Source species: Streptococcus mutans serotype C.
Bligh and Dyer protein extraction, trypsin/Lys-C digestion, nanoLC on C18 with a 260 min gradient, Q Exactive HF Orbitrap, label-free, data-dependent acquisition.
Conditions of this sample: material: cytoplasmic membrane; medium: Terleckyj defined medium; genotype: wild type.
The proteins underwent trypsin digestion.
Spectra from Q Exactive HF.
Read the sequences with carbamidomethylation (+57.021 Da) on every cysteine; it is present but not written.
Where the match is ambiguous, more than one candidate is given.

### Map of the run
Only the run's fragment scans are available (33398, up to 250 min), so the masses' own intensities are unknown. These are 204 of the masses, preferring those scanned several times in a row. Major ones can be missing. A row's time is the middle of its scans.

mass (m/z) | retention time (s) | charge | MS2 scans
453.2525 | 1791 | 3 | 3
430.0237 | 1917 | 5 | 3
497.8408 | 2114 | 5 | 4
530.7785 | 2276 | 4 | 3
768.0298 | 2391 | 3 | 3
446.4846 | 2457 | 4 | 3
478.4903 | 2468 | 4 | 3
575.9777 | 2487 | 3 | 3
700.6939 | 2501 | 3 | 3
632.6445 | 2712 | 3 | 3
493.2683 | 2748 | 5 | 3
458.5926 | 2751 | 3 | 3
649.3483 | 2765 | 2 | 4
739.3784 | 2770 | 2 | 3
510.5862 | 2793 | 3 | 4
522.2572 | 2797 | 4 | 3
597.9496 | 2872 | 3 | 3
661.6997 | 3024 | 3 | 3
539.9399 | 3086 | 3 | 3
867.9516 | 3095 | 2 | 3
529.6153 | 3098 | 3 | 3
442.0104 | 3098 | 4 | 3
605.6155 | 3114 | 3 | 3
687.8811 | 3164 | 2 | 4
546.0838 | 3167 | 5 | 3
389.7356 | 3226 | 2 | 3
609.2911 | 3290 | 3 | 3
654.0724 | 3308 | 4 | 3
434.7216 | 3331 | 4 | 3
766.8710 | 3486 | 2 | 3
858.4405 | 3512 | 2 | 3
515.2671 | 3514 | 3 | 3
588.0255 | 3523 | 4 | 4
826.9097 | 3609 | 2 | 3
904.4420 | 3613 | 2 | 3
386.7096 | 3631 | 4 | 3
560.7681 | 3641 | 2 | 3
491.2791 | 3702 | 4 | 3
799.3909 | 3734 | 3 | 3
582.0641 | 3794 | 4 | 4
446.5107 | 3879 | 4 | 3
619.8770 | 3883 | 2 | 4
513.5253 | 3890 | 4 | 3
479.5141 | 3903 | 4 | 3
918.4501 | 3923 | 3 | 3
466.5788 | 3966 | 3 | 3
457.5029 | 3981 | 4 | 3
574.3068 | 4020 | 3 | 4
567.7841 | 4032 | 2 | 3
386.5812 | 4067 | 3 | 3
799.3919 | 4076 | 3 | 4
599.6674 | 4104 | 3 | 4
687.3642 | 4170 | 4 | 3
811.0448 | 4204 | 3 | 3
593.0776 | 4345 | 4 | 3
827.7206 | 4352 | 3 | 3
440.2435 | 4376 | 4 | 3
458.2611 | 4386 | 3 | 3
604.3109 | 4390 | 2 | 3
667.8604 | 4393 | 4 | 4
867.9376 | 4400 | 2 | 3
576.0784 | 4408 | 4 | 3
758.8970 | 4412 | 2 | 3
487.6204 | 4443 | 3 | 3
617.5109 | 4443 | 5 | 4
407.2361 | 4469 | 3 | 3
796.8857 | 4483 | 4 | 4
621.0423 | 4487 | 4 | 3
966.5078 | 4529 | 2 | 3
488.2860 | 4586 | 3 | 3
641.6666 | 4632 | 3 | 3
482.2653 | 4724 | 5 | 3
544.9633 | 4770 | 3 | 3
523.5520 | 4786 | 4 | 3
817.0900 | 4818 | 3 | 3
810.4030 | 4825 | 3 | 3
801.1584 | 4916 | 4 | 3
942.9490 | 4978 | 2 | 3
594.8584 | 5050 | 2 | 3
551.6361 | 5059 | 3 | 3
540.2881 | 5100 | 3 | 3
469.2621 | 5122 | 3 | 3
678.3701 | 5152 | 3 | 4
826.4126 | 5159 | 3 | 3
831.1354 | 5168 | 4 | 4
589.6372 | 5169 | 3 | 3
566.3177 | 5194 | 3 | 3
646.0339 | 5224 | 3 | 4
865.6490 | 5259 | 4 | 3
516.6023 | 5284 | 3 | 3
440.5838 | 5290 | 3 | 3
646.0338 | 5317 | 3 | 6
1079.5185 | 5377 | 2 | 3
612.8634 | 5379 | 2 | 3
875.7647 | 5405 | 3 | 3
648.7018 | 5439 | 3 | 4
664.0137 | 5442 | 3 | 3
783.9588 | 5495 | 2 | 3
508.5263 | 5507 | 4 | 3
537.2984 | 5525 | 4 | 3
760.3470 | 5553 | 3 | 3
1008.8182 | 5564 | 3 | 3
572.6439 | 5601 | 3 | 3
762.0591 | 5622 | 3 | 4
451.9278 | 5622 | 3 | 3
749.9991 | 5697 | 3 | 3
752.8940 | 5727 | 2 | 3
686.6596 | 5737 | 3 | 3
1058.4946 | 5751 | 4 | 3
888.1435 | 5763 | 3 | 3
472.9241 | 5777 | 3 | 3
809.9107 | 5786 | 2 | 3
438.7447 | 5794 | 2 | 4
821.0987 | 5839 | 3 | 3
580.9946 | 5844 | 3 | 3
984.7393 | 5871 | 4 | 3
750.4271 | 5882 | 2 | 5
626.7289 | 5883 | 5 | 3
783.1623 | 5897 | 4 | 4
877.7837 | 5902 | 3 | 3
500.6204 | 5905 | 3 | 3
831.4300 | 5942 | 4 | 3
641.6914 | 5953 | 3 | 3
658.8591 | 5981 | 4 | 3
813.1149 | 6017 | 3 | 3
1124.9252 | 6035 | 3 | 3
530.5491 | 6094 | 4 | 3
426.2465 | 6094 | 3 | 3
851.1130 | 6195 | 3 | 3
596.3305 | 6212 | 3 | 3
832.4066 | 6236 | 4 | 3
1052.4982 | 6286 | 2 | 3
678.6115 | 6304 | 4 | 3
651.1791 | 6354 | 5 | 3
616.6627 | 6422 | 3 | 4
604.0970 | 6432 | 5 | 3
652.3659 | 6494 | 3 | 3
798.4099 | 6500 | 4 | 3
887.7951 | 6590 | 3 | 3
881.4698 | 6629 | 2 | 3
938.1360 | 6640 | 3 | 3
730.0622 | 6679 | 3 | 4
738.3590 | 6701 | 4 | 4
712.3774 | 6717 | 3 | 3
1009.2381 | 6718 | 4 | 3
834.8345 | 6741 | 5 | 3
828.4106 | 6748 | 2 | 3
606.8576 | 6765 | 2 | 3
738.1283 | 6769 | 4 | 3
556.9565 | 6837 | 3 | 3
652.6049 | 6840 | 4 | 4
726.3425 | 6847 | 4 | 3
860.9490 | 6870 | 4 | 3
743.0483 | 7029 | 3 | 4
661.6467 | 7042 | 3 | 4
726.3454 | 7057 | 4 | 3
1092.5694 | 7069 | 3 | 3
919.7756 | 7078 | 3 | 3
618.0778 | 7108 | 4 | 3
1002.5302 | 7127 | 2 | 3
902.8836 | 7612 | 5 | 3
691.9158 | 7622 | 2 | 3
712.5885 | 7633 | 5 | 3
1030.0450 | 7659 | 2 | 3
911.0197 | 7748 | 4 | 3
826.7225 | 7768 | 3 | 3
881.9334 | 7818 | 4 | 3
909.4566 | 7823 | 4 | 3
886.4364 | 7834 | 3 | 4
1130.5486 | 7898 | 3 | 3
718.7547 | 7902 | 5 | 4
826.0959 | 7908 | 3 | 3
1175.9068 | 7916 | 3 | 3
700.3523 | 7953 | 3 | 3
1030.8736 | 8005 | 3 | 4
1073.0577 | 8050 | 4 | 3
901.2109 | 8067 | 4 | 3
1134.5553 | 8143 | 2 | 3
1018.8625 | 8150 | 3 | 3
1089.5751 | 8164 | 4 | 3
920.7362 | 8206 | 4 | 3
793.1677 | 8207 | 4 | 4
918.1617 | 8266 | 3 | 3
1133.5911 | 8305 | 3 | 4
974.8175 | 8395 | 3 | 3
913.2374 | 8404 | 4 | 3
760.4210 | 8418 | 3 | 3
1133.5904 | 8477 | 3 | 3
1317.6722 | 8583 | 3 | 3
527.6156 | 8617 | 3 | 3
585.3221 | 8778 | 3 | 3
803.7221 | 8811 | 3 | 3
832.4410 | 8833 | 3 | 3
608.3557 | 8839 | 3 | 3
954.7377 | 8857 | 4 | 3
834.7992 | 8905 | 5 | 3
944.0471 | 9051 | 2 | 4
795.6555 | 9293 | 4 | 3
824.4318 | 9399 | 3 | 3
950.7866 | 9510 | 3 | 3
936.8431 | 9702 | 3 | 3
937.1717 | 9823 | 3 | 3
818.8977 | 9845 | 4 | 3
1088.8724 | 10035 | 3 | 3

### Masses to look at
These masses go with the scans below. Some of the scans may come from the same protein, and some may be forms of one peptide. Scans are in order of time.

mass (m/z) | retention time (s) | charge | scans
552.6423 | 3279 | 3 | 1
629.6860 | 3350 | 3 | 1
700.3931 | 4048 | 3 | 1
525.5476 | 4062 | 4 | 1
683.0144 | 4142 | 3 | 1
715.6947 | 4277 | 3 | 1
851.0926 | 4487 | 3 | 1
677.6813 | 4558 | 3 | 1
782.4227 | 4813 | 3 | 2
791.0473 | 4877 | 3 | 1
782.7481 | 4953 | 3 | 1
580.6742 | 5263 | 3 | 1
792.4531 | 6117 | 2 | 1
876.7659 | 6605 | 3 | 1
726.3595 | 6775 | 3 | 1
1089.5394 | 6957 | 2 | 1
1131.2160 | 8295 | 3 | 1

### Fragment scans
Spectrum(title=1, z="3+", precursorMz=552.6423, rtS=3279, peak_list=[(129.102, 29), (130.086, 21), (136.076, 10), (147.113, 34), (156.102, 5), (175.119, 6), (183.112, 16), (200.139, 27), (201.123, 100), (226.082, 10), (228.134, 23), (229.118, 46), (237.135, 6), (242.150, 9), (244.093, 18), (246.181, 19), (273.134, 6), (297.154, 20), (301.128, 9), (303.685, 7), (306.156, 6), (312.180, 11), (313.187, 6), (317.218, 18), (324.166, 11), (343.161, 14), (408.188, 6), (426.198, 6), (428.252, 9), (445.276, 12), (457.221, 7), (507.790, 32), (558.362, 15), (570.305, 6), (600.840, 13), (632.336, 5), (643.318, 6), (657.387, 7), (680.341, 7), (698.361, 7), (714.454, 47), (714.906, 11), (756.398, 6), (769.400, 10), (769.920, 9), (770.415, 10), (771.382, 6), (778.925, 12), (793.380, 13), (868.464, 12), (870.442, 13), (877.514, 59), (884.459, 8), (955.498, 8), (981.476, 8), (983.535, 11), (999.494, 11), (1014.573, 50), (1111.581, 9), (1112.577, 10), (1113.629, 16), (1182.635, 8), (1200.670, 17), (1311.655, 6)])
Ions assigned: 147.113 = y1 | 246.181 = y2 | 317.218 = y3 | 445.276 = y4 | 558.362 = y5 | 714.454 = y7 | 877.514 = y8 | 1014.573 = y9 | 507.790 = y9^2 | 1200.670 = y11 | 600.840 = y11^2 | 657.387 = y12^2 | 778.925 = y14^2 | 229.118 = b2 | 343.161 = b3 | 999.494 = b9 | 129.102 = y1-18 | 130.086 = y1-17 | 428.252 = y4-17 | 769.920 = y14-18^2 | 770.415 = y14-17^2 | 981.476 = b9-18 | 201.123 = a2 | 200.139 = int(NL-28) | 226.082 = int(EN-18) | 228.134 = int(NL) | 237.135 = int(VH) | 242.150 = int(IQ) | 244.093 = int(EN) | 273.134 = int(HY-28) | 301.128 = int(HY) | 306.156 = int(SVH-18) | 313.187 = int(IQA) | 324.166 = int(SVH) | 457.221 = int(VHYG) | 136.076 = immonium Y
Top candidate: VENLSVHYGVIQAVK
Match confidence: 0.99
Source protein: Branched chain amino acid ABC transporter, ATP-binding protein (livF, Q8DSU4)

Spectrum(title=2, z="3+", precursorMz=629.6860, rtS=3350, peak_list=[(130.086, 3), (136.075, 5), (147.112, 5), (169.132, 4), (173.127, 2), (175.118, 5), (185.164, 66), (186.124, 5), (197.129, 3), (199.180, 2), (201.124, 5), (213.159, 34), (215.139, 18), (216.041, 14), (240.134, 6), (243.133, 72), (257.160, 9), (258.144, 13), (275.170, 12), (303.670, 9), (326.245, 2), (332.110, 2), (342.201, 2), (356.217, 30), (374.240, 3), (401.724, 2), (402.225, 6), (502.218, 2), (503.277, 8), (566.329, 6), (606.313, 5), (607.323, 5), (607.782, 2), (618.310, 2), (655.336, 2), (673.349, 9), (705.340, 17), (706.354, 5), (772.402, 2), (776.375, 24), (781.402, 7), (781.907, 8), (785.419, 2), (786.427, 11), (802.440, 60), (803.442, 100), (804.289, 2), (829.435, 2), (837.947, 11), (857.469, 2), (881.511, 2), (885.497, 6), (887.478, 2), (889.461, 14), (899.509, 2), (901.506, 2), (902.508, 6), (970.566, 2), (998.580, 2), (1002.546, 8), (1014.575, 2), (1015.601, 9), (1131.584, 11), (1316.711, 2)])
Ions assigned: 147.112 = y1 | 275.170 = y2 | 374.240 = y3 | 503.277 = y4 | 618.310 = y5 | 705.340 = y6 | 776.375 = y7 | 889.461 = y8 | 1002.546 = y9 | 1131.584 = y10 | 1316.711 = y12 | 781.402 = y15^2 | 837.947 = y16^2 | 887.478 = y17^2 | 213.159 = b2 | 326.245 = b3 | 885.497 = b9 | 998.580 = b10 | 130.086 = y1-17 | 257.160 = y2-18 | 258.144 = y2-17 | 772.402 = y15-18^2 | 829.435 = y16-17^2 | 185.164 = a2 | 332.110 = int(SDE) | 356.217 = int(ELL) | 781.907 = y15^2 iso1
Top candidate: IVLSGTGKELLASDEVQK
Match confidence: 0.99
Source protein: Branched chain amino acid ABC transporter, ATP-binding protein (livF, Q8DSU4)

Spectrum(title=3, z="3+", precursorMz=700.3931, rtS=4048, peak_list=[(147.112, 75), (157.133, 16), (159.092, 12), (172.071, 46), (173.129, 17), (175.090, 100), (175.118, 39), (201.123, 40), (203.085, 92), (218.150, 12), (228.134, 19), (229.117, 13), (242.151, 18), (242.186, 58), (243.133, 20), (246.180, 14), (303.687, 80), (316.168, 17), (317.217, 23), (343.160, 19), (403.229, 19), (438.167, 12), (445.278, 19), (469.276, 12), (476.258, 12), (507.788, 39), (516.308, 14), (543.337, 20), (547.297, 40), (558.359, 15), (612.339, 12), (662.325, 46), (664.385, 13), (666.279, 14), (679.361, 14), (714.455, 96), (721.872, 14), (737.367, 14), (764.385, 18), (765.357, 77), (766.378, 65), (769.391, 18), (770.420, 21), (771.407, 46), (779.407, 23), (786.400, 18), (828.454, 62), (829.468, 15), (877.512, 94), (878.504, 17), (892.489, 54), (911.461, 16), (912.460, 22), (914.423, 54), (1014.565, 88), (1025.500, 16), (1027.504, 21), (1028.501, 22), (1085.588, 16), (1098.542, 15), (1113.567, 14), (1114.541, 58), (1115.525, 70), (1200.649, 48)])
Against scan 1, the neutral mass is about 443.25 Da heavier. Shared peaks include that scan's y2, y3, y4, y5, y7, y8, y9 and y9^2.
Ions assigned: 147.112 = y1 | 246.180 = y2 | 317.217 = y3 | 445.278 = y4 | 558.359 = y5 | 714.455 = y7 | 877.512 = y8 | 1014.565 = y9 | 507.788 = y9^2 | 828.454 = y15^2 | 203.085 = b2 | 316.168 = b3 | 543.337 = b5 | 1085.588 = b10 | 721.872 = b13^2 | 771.407 = b14^2 | 769.391 = b7-17 | 175.090 = a2 | 173.129 = int(LS-28) | 201.123 = int(LS) | 228.134 = int(NL) | 229.117 = int(VE) | 242.151 = int(IQ) | 242.186 = int(LK) | 343.160 = int(VEN)
Top candidate: AMLKVENLSVHYGVIQAVK
Match confidence: 0.99
Source protein: Branched chain amino acid ABC transporter, ATP-binding protein (livF, Q8DSU4)

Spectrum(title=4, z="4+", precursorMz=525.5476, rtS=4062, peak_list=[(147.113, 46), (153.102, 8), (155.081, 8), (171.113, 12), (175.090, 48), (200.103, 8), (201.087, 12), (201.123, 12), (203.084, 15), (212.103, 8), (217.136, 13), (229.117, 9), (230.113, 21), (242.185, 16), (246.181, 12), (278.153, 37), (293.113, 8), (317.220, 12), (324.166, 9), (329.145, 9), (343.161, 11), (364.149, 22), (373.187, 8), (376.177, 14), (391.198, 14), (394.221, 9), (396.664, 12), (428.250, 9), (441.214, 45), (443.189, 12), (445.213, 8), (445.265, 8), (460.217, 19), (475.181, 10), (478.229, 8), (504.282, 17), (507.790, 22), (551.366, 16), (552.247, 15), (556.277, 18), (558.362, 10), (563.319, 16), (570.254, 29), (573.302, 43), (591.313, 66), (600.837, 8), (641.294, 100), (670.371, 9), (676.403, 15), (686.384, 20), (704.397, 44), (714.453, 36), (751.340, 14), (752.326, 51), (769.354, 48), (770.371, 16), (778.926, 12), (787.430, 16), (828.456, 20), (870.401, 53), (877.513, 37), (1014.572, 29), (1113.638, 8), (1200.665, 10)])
The same neutral mass as scan 3, at another charge and at about the same time. The peaks in common include that scan's y2, y3, y5, y7, y8, y9, y9^2 and y15^2.
Ions assigned: 147.113 = y1 | 246.181 = y2 | 317.220 = y3 | 558.362 = y5 | 714.453 = y7 | 877.513 = y8 | 1014.572 = y9 | 507.790 = y9^2 | 1113.638 = y10 | 1200.665 = y11 | 600.837 = y11^2 | 778.926 = y14^2 | 828.456 = y15^2 | 203.084 = b2 | 428.250 = y4-17 | 175.090 = a2 | 324.166 = int(SVH) | 343.161 = int(VEN)
Top candidate: AMLKVENLSVHYGVIQAVK
Match confidence: 0.99
Source protein: Branched chain amino acid ABC transporter, ATP-binding protein (livF, Q8DSU4)
Likely interfering peptide: KFDLSITQAEYMK (3+, m/z 525.27): 278.153 = y2 | 391.198 = b3 | 441.214 = y3 | 504.282 = b4 | 570.254 = y4 | 591.313 = b5 | 641.294 = y5 | 704.397 = b6 | 769.354 = y6 | 870.401 = y7

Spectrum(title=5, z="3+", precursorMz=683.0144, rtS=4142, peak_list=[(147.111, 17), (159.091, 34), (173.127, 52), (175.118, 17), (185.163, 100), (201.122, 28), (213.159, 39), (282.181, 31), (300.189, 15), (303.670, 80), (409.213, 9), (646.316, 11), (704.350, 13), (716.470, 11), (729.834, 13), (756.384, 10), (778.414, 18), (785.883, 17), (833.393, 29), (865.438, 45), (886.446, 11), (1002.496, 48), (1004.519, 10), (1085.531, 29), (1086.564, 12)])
Ions assigned: 175.118 = y1 | 409.213 = y3 | 778.414 = y7 | 865.438 = y8 | 1002.496 = y9 | 646.316 = y12^2 | 213.159 = b2 | 300.189 = b3 | 282.181 = b3-18 | 185.163 = a2 | 173.127 = int(SI-28) | 201.122 = int(SI)
Top candidate: LVSIIDDAAM(ox)HSGQAIYAR
Match confidence: 0.90
Source protein: DinB-like domain-containing protein (SMU_1615c, Q8DSY9)

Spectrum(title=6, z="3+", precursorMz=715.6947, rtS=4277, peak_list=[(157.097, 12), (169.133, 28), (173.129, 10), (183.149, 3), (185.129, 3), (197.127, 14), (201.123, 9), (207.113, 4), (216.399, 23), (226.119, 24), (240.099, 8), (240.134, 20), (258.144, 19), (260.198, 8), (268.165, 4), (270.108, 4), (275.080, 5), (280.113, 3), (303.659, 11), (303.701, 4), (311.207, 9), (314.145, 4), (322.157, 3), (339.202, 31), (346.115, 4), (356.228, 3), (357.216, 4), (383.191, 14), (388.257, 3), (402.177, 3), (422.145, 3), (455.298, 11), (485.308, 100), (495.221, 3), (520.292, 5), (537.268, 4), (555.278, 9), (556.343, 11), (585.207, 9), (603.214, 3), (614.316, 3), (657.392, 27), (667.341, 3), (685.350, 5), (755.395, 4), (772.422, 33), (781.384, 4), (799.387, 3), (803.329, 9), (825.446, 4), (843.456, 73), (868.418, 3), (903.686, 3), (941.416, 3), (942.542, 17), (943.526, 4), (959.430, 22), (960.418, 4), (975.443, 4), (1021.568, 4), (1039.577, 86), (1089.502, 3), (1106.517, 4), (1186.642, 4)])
Ions assigned: 260.198 = y2 | 388.257 = y3 | 485.308 = y4 | 556.343 = y5 | 657.392 = y6 | 772.422 = y7 | 843.456 = y8 | 942.542 = y9 | 1039.577 = y10 | 520.292 = y10^2 | 1186.642 = y11 | 157.097 = b2 | 258.144 = b3 | 357.216 = b4 | 614.316 = b6 | 685.350 = b7 | 799.387 = b8 | 959.430 = b9 | 755.395 = y7-17 | 825.446 = y8-18 | 1021.568 = y10-18 | 240.134 = b3-18 | 339.202 = b4-18 | 667.341 = b7-18 | 781.384 = b8-18 | 941.416 = b9-18 | 169.133 = int(PV-28) | 173.129 = int(VT-28) | 197.127 = int(PV) | 201.123 = int(VT) | 226.119 = int(PQ) | 268.165 = int(PVA) | 275.080 = int(NC) | 314.145 = int(QAN) | 383.191 = int(PVAD) | 555.278 = int(PVADTA)
Top candidate: GVTVEQANCFPVADTAPQIK
Match confidence: 0.99
Source protein: DinB-like domain-containing protein (SMU_1615c, Q8DSY9)

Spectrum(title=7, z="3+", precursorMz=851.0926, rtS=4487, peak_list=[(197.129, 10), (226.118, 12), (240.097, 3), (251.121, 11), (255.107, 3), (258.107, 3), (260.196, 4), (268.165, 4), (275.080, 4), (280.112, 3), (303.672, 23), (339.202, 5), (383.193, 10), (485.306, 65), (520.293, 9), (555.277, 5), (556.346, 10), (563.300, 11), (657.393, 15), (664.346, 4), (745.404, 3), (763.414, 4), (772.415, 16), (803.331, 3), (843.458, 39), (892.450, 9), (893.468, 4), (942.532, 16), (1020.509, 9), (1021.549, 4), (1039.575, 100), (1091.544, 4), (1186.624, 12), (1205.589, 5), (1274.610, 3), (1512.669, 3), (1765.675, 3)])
Relative to scan 6, the neutral mass is about 406.19 Da heavier. Recurring here: scan 6's y5, y6, y7, y8, y9, y10, y10^2 and y11. Moved by the same mass: that scan's b2 to 563.300 (b5 here), b3 to 664.346 (b6 here), b4 to 763.414 (b7 here), b6 to 1020.509 (b9 here), b7 to 1091.544 (b10 here).
Ions assigned: 260.196 = y2 | 485.306 = y4 | 556.346 = y5 | 657.393 = y6 | 772.415 = y7 | 843.458 = y8 | 942.532 = y9 | 1039.575 = y10 | 520.293 = y10^2 | 1186.624 = y11 | 563.300 = b5 | 664.346 = b6 | 763.414 = b7 | 892.450 = b8 | 1020.509 = b9 | 1091.544 = b10 | 1205.589 = b11 | 1512.669 = b13 | 1021.549 = y10-18 | 745.404 = b7-18 | 251.121 = a2 | 197.129 = int(PV) | 226.118 = int(PQ) | 240.097 = int(EQ-18) | 258.107 = int(EQ) | 268.165 = int(PVA) | 275.080 = int(NC) | 339.202 = int(PQI) | 383.193 = int(PVAD) | 555.277 = int(PVADTA)
Top candidate: MFKGVTVEQANCFPVADTAPQIK
Match confidence: 0.99
Source protein: DinB-like domain-containing protein (SMU_1615c, Q8DSY9)

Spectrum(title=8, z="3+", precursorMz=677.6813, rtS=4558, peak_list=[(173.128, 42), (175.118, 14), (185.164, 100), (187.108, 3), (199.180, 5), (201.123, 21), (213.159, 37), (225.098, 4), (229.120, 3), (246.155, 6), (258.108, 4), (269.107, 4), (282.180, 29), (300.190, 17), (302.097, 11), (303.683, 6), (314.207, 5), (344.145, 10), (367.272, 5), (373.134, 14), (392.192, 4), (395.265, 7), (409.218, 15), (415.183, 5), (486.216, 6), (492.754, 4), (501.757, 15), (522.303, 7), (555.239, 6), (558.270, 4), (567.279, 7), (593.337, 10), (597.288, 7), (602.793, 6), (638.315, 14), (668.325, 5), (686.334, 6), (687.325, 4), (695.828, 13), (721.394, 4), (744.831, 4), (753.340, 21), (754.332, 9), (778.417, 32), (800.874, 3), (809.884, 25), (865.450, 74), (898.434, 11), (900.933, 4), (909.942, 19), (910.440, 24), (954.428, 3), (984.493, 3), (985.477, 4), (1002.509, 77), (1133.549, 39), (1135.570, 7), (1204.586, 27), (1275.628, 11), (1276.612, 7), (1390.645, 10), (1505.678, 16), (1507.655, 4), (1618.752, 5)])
Relative to scan 5, the neutral mass is about 16.00 Da lighter. Recurring here: that scan's b2, b3, y1, y3, y7, y8 and y9. Shifted by that mass, divided by the ion's charge: scan 5's y12^2 to 638.315.
Ions assigned: 175.118 = y1 | 246.155 = y2 | 409.218 = y3 | 522.303 = y4 | 593.337 = y5 | 721.394 = y6 | 778.417 = y7 | 865.450 = y8 | 1002.509 = y9 | 501.757 = y9^2 | 1133.549 = y10 | 567.279 = y10^2 | 1204.586 = y11 | 602.793 = y11^2 | 1275.628 = y12 | 638.315 = y12^2 | 1390.645 = y13 | 695.828 = y13^2 | 1505.678 = y14 | 753.340 = y14^2 | 1618.752 = y15 | 809.884 = y15^2 | 909.942 = y17^2 | 213.159 = b2 | 300.190 = b3 | 392.192 = y3-17 | 984.493 = y9-18 | 985.477 = y9-17 | 492.754 = y9-18^2 | 558.270 = y10-18^2 | 744.831 = y14-17^2 | 800.874 = y15-18^2 | 900.933 = y17-18^2 | 282.180 = b3-18 | 395.265 = b4-18 | 185.164 = a2 | 173.128 = int(SI-28) | 187.108 = int(VS) | 201.123 = int(SI) | 225.098 = int(HS) | 229.120 = int(ID) | 258.108 = int(DAA) | 269.107 = int(MH) | 302.097 = int(DDA) | 314.207 = int(SII) | 344.145 = int(IDD) | 373.134 = int(DDAA) | 415.183 = int(IDDA) | 910.440 = y17^2 iso1
Top candidate: LVSIIDDAAMHSGQAIYAR
Match confidence: 0.99
Source protein: DinB-like domain-containing protein (SMU_1615c, Q8DSY9)

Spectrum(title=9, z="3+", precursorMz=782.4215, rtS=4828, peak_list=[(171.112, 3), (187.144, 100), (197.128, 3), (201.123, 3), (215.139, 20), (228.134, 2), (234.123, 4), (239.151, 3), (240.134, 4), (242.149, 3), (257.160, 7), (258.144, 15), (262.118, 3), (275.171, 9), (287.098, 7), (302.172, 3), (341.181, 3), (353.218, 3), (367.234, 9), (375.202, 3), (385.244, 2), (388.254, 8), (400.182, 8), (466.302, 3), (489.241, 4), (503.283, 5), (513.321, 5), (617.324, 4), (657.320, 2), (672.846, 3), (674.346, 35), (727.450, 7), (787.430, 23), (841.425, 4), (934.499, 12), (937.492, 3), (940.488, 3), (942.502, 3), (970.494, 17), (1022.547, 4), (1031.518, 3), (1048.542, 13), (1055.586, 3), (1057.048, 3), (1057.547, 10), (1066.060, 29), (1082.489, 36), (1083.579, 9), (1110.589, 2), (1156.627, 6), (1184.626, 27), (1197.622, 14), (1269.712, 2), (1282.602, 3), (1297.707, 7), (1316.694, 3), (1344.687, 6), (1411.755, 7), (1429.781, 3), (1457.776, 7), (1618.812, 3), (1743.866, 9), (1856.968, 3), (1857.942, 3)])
Ions assigned: 275.171 = y2 | 388.254 = y3 | 503.283 = y4 | 617.324 = y5 | 674.346 = y6 | 787.430 = y7 | 934.499 = y8 | 1048.542 = y9 | 1618.812 = y15 | 937.492 = y17^2 | 1022.547 = y19^2 | 1066.060 = y20^2 | 215.139 = b2 | 302.172 = b3 | 727.450 = b7 | 1055.586 = b11 | 1184.626 = b12 | 1297.707 = b13 | 1411.755 = b14 | 257.160 = y2-18 | 258.144 = y2-17 | 657.320 = y6-17 | 1031.518 = y9-17 | 1057.048 = y20-18^2 | 1057.547 = y20-17^2 | 197.128 = b2-18 | 341.181 = b4-18 | 970.494 = b19-18^2 | 187.144 = a2 | 1156.627 = a12 | 1269.712 = a13 | 171.112 = int(GL) | 201.123 = int(IS) | 228.134 = int(IN) | 234.123 = int(NF-28) | 242.149 = int(IQ) | 262.118 = int(NF) | 287.098 = int(GND) | 375.202 = int(INF) | 400.182 = int(LGND)
Top candidate: TISGLVRPSSGEINFLGNDIQK
Match confidence: 0.99
Source protein: Branched chain amino acid ABC transporter, ATP-binding protein (livF, Q8DSU4)

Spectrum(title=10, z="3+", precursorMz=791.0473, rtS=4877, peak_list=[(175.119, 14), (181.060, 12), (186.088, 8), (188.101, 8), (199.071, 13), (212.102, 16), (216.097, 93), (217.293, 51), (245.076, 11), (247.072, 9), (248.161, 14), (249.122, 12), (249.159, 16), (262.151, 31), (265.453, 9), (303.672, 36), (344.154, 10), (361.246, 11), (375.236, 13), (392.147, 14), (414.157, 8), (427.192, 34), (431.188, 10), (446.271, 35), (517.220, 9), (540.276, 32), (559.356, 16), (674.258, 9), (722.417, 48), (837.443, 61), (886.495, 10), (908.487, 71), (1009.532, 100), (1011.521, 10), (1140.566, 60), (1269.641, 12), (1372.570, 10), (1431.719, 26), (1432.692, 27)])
Ions assigned: 175.119 = y1 | 262.151 = y2 | 375.236 = y3 | 446.271 = y4 | 559.356 = y5 | 722.417 = y6 | 837.443 = y7 | 908.487 = y8 | 1009.532 = y9 | 1140.566 = y10 | 216.097 = b2 | 344.154 = b3 | 199.071 = b2-17 | 427.192 = b4-18 | 540.276 = b5-18 | 188.101 = a2 | 186.088 = int(NA)
Top candidate: SQQTISASNANEMTADYLAISR
Match confidence: 0.99
Source protein: GntR family transcriptional regulator (IGS65_002925, A0AAX1K471)

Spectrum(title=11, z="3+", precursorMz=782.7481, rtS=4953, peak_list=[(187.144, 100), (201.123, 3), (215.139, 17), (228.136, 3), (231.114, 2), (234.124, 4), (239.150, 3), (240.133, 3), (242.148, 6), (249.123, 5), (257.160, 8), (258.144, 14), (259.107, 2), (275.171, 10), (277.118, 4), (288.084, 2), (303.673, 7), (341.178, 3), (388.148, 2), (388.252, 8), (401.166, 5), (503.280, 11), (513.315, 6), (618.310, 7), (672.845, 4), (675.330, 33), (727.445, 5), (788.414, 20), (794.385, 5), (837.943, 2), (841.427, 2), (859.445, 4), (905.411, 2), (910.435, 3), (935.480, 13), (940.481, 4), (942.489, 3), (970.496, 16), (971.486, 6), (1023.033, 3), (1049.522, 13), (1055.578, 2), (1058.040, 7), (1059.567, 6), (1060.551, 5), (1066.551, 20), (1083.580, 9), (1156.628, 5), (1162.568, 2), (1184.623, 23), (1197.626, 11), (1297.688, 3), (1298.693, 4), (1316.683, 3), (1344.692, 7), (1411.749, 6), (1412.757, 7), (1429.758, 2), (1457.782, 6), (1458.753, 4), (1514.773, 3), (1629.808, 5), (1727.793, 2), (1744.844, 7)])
Relative to scan 9, this peptide measures about 0.98 Da heavier. The peaks in common include scan 9's b2, b7, b11, b12, b14, y2, y3 and y4. Moved by the same mass: scan 9's y5 to 618.310, y6 to 675.330, y7 to 788.414, y8 to 935.480, y9 to 1049.522.
Ions assigned: 275.171 = y2 | 388.252 = y3 | 503.280 = y4 | 618.310 = y5 | 675.330 = y6 | 788.414 = y7 | 935.480 = y8 | 1049.522 = y9 | 1023.033 = y19^2 | 1066.551 = y20^2 | 215.139 = b2 | 727.445 = b7 | 1055.578 = b11 | 1184.623 = b12 | 1411.749 = b14 | 257.160 = y2-18 | 258.144 = y2-17 | 1058.040 = y20-17^2 | 341.178 = b4-18 | 971.486 = b19-17^2 | 187.144 = a2 | 1156.628 = a12 | 201.123 = int(IS) | 228.136 = int(IN) | 242.148 = int(IQ) | 288.084 = int(GN(deam)D) | 401.166 = int(LGN(deam)D) | 1412.757 = b14 iso1
Top candidate: TISGLVRPSSGEINFLGN(deam)DIQK
Match confidence: 0.99
Source protein: Branched chain amino acid ABC transporter, ATP-binding protein (livF, Q8DSU4)

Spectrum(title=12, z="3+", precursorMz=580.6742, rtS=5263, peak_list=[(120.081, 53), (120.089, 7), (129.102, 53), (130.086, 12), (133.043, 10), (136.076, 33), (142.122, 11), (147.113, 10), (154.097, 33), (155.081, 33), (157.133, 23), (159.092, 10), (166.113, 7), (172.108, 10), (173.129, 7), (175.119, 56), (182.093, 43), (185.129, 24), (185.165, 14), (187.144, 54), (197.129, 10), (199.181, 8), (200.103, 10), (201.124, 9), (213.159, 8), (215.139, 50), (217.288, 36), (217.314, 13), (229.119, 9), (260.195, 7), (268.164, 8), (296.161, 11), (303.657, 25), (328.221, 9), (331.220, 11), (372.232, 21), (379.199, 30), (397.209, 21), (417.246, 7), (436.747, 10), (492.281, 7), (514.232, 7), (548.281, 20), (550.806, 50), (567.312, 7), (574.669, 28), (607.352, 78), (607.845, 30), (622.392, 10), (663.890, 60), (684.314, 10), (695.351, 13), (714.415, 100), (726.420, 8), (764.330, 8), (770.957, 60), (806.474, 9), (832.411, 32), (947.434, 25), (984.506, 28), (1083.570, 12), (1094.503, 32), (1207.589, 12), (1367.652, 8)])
Ions assigned: 175.119 = y1 | 331.220 = y2 | 166.113 = y2^2 | 372.232 = y6^2 | 436.747 = y7^2 | 550.806 = y9^2 | 607.352 = y10^2 | 663.890 = y11^2 | 714.415 = y12^2 | 770.957 = y13^2 | 806.474 = y14^2 | 200.103 = b2 | 726.420 = y6-17 | 984.506 = y8-17 | 1083.570 = y9-17 | 182.093 = b2-18 | 296.161 = b3-17 | 397.209 = b4-17 | 622.392 = b6-18 | 172.108 = a2 | 574.669 = p-18^3 | 157.133 = int(AI-28) | 185.129 = int(AI) | 185.165 = int(LV-28) | 201.124 = int(VE-28) | 213.159 = int(LV) | 229.119 = int(VE) | 328.221 = int(ITL)
Top candidate: QAITLLVEEGILERR
Match confidence: 0.99
Source protein: GntR family transcriptional regulator (IGS65_002925, A0AAX1K471)
Likely interfering peptide: LTCCLFDHFMLER (3+, m/z 581.27): 215.139 = b2 | 417.246 = y3 | 695.351 = y5 | 832.411 = y6 | 947.434 = y7 | 1094.503 = y8 | 1207.589 = y9

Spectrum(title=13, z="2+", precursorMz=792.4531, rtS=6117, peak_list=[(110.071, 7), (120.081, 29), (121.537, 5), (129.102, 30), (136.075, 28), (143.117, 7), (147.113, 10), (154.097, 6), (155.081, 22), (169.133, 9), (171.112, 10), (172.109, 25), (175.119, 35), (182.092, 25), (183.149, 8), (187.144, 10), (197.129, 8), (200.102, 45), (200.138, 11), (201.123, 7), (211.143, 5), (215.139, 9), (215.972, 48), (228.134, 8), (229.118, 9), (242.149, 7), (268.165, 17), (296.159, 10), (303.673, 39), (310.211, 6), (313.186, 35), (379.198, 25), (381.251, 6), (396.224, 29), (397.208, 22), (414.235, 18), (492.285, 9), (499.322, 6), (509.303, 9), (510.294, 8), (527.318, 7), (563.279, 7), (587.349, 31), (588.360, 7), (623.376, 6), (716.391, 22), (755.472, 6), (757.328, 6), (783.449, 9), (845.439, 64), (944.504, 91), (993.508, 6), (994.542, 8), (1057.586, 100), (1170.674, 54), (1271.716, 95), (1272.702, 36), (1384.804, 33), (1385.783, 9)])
Ions assigned: 175.119 = y1 | 587.349 = y5 | 716.391 = y6 | 845.439 = y7 | 944.504 = y8 | 1057.586 = y9 | 1170.674 = y10 | 1271.716 = y11 | 1384.804 = y12 | 200.102 = b2 | 313.186 = b3 | 414.235 = b4 | 527.318 = b5 | 182.092 = b2-18 | 296.159 = b3-17 | 396.224 = b4-18 | 397.208 = b4-17 | 509.303 = b5-18 | 510.294 = b5-17 | 623.376 = b6-17 | 172.109 = a2 | 499.322 = a5 | 783.449 = p-18^2 | 143.117 = int(GI-28) | 171.112 = int(GI) | 187.144 = int(IT-28) | 197.129 = int(IT-18) | 201.123 = int(VE-28) | 215.139 = int(IT) | 229.118 = int(VE)
Top candidate: QAITLLVEEGILER
Match confidence: 0.99
Source protein: GntR family transcriptional regulator (IGS65_002925, A0AAX1K471)

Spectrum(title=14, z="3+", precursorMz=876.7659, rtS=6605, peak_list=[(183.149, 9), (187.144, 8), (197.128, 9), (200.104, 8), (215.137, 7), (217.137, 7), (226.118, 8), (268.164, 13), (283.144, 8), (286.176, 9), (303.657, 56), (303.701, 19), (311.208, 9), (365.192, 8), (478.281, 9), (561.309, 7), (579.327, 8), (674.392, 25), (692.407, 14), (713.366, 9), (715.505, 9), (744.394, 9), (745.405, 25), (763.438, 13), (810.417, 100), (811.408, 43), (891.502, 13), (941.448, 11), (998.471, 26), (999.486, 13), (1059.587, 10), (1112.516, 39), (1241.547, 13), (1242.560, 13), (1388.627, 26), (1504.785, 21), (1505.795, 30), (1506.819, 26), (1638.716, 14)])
Ions assigned: 713.366 = y5 | 810.417 = y6 | 941.448 = y7 | 998.471 = y8 | 1112.516 = y9 | 1241.547 = y10 | 1388.627 = y11 | 1638.716 = y13 | 365.192 = b4 | 478.281 = b5 | 579.327 = b6 | 692.407 = b7 | 763.438 = b8 | 891.502 = b9 | 561.309 = b6-18 | 674.392 = b7-18 | 1059.587 = b11-18 | 187.144 = int(LT-28) | 197.128 = int(LT-18) | 200.104 = int(AQ) | 215.137 = int(LT) | 268.164 = int(TLA-18) | 286.176 = int(TLA) | 1242.560 = y10 iso1
Top candidate: GHAVLTLAQVSYFENGMPFEYVR
Match confidence: 0.99
Source protein: GntR family transcriptional regulator (IGS65_002925, A0AAX1K471)

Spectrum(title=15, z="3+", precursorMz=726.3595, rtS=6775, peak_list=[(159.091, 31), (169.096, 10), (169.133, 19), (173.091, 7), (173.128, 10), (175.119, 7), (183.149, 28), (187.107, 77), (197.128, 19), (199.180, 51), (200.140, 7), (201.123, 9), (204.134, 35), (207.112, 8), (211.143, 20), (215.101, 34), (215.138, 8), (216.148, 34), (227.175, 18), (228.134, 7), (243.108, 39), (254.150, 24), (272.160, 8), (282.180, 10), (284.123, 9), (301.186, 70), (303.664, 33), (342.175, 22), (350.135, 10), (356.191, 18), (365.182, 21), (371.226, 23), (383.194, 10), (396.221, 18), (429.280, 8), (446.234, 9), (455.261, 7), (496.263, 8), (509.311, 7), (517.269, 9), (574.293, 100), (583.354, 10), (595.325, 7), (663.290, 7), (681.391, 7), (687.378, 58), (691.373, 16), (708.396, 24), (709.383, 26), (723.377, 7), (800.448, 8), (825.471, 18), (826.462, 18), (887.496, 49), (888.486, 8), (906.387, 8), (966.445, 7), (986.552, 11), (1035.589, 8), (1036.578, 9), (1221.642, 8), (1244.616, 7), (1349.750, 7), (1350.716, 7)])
Ions assigned: 204.134 = y2 | 446.234 = y5 | 517.269 = y6 | 574.293 = y7 | 687.378 = y8 | 800.448 = y9 | 887.496 = y10 | 986.552 = y11 | 215.101 = b2 | 663.290 = b6 | 906.387 = b8 | 284.123 = b3-18 | 187.107 = a2 | 243.108 = int(GAN) | 350.135 = int(SFD) | 356.191 = int(IGAN) | 371.226 = int(SLIG)
Top candidate: DVSFDVNEGEVVSLIGANGAGK
Match confidence: 0.99
Source protein: Branched chain amino acid ABC transporter, ATP-binding protein (livF, Q8DSU4)

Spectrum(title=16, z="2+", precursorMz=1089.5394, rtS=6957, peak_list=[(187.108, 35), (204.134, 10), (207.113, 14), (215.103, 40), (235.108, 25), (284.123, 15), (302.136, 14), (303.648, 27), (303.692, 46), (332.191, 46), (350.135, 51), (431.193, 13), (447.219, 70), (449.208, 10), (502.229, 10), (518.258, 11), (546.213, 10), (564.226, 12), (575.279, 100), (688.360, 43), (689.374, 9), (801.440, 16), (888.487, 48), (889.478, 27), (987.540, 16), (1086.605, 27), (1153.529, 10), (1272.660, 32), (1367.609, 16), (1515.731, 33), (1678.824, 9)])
Compared with scan 15, the neutral mass is about 1.01 Da heavier. Recurring here: scan 15's b2 and y2. Shifted by that mass: that scan's y9 to 801.440, y10 to 888.487, y11 to 987.540.
Ions assigned: 204.134 = y2 | 332.191 = y4 | 447.219 = y5 | 518.258 = y6 | 575.279 = y7 | 688.360 = y8 | 801.440 = y9 | 888.487 = y10 | 987.540 = y11 | 1086.605 = y12 | 1272.660 = y14 | 215.103 = b2 | 302.136 = b3 | 449.208 = b4 | 564.226 = b5 | 284.123 = b3-18 | 431.193 = b4-18 | 546.213 = b5-18 | 187.108 = a2 | 207.113 = int(SF-28) | 235.108 = int(SF) | 350.135 = int(SFD)
Top candidate: DVSFDVNEGEVVSLIGAN(deam)GAGK
Match confidence: 0.90
Source protein: Branched chain amino acid ABC transporter, ATP-binding protein (livF, Q8DSU4)

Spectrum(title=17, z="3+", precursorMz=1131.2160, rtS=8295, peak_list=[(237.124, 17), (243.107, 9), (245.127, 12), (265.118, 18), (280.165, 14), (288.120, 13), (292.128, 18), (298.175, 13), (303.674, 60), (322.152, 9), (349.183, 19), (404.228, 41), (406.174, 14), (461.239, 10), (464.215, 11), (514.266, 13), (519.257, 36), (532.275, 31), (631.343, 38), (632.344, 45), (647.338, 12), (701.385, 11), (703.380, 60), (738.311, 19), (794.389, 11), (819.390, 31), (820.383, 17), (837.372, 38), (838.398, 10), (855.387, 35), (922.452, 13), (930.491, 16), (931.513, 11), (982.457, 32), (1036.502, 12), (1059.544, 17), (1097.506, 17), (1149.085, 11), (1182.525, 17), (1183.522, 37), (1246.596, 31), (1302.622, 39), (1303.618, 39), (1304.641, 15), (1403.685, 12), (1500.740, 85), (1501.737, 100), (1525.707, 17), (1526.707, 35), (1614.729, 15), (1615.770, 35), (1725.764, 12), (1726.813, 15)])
Ions assigned: no assignments
Top candidate: none found

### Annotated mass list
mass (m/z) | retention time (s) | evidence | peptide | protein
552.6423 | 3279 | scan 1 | VENLSVHYGVIQAVK | livF
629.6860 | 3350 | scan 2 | IVLSGTGKELLASDEVQK | livF
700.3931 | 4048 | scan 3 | AMLKVENLSVHYGVIQAVK | livF
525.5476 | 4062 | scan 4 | AMLKVENLSVHYGVIQAVK | livF
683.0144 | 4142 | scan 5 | LVSIIDDAAM(ox)HSGQAIYAR | DinB-like domain-containing protein (Q8DSY9)
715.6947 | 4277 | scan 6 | GVTVEQANCFPVADTAPQIK | DinB-like domain-containing protein (Q8DSY9)
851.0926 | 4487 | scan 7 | MFKGVTVEQANCFPVADTAPQIK | DinB-like domain-containing protein (Q8DSY9)
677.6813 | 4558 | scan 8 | LVSIIDDAAMHSGQAIYAR | DinB-like domain-containing protein (Q8DSY9)
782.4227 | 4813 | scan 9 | TISGLVRPSSGEINFLGNDIQK | livF
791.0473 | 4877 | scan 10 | SQQTISASNANEMTADYLAISR | GntR family transcriptional regulator (A0AAX1K471)
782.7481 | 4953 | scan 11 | TISGLVRPSSGEINFLGN(deam)DIQK | livF
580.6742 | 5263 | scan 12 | QAITLLVEEGILERR | GntR family transcriptional regulator (A0AAX1K471)
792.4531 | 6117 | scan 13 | QAITLLVEEGILER | GntR family transcriptional regulator (A0AAX1K471)
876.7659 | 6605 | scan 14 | GHAVLTLAQVSYFENGMPFEYVR | GntR family transcriptional regulator (A0AAX1K471)
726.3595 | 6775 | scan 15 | DVSFDVNEGEVVSLIGANGAGK | livF
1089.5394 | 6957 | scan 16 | DVSFDVNEGEVVSLIGAN(deam)GAGK | livF
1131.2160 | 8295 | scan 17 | unknown | -

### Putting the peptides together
- Scans 1, 2, 3, 4, 9, 11, 15 and 16: 5 peptides of Branched chain amino acid ABC transporter, ATP-binding protein (livF, Q8DSU4). These scans cover residues 2-42, 48-69 and 214-231 of its 236 residues.
- Scans 5, 6, 7 and 8: 3 peptides of DinB-like domain-containing protein (SMU_1615c, Q8DSY9). These scans cover residues 21-43 and 149-167 of its 174 residues.
- Scans 10, 12, 13 and 14: 4 peptides of GntR family transcriptional regulator (IGS65_002925, A0AAX1K471). These scans cover residues 46-60 and 173-217 of its 232 residues.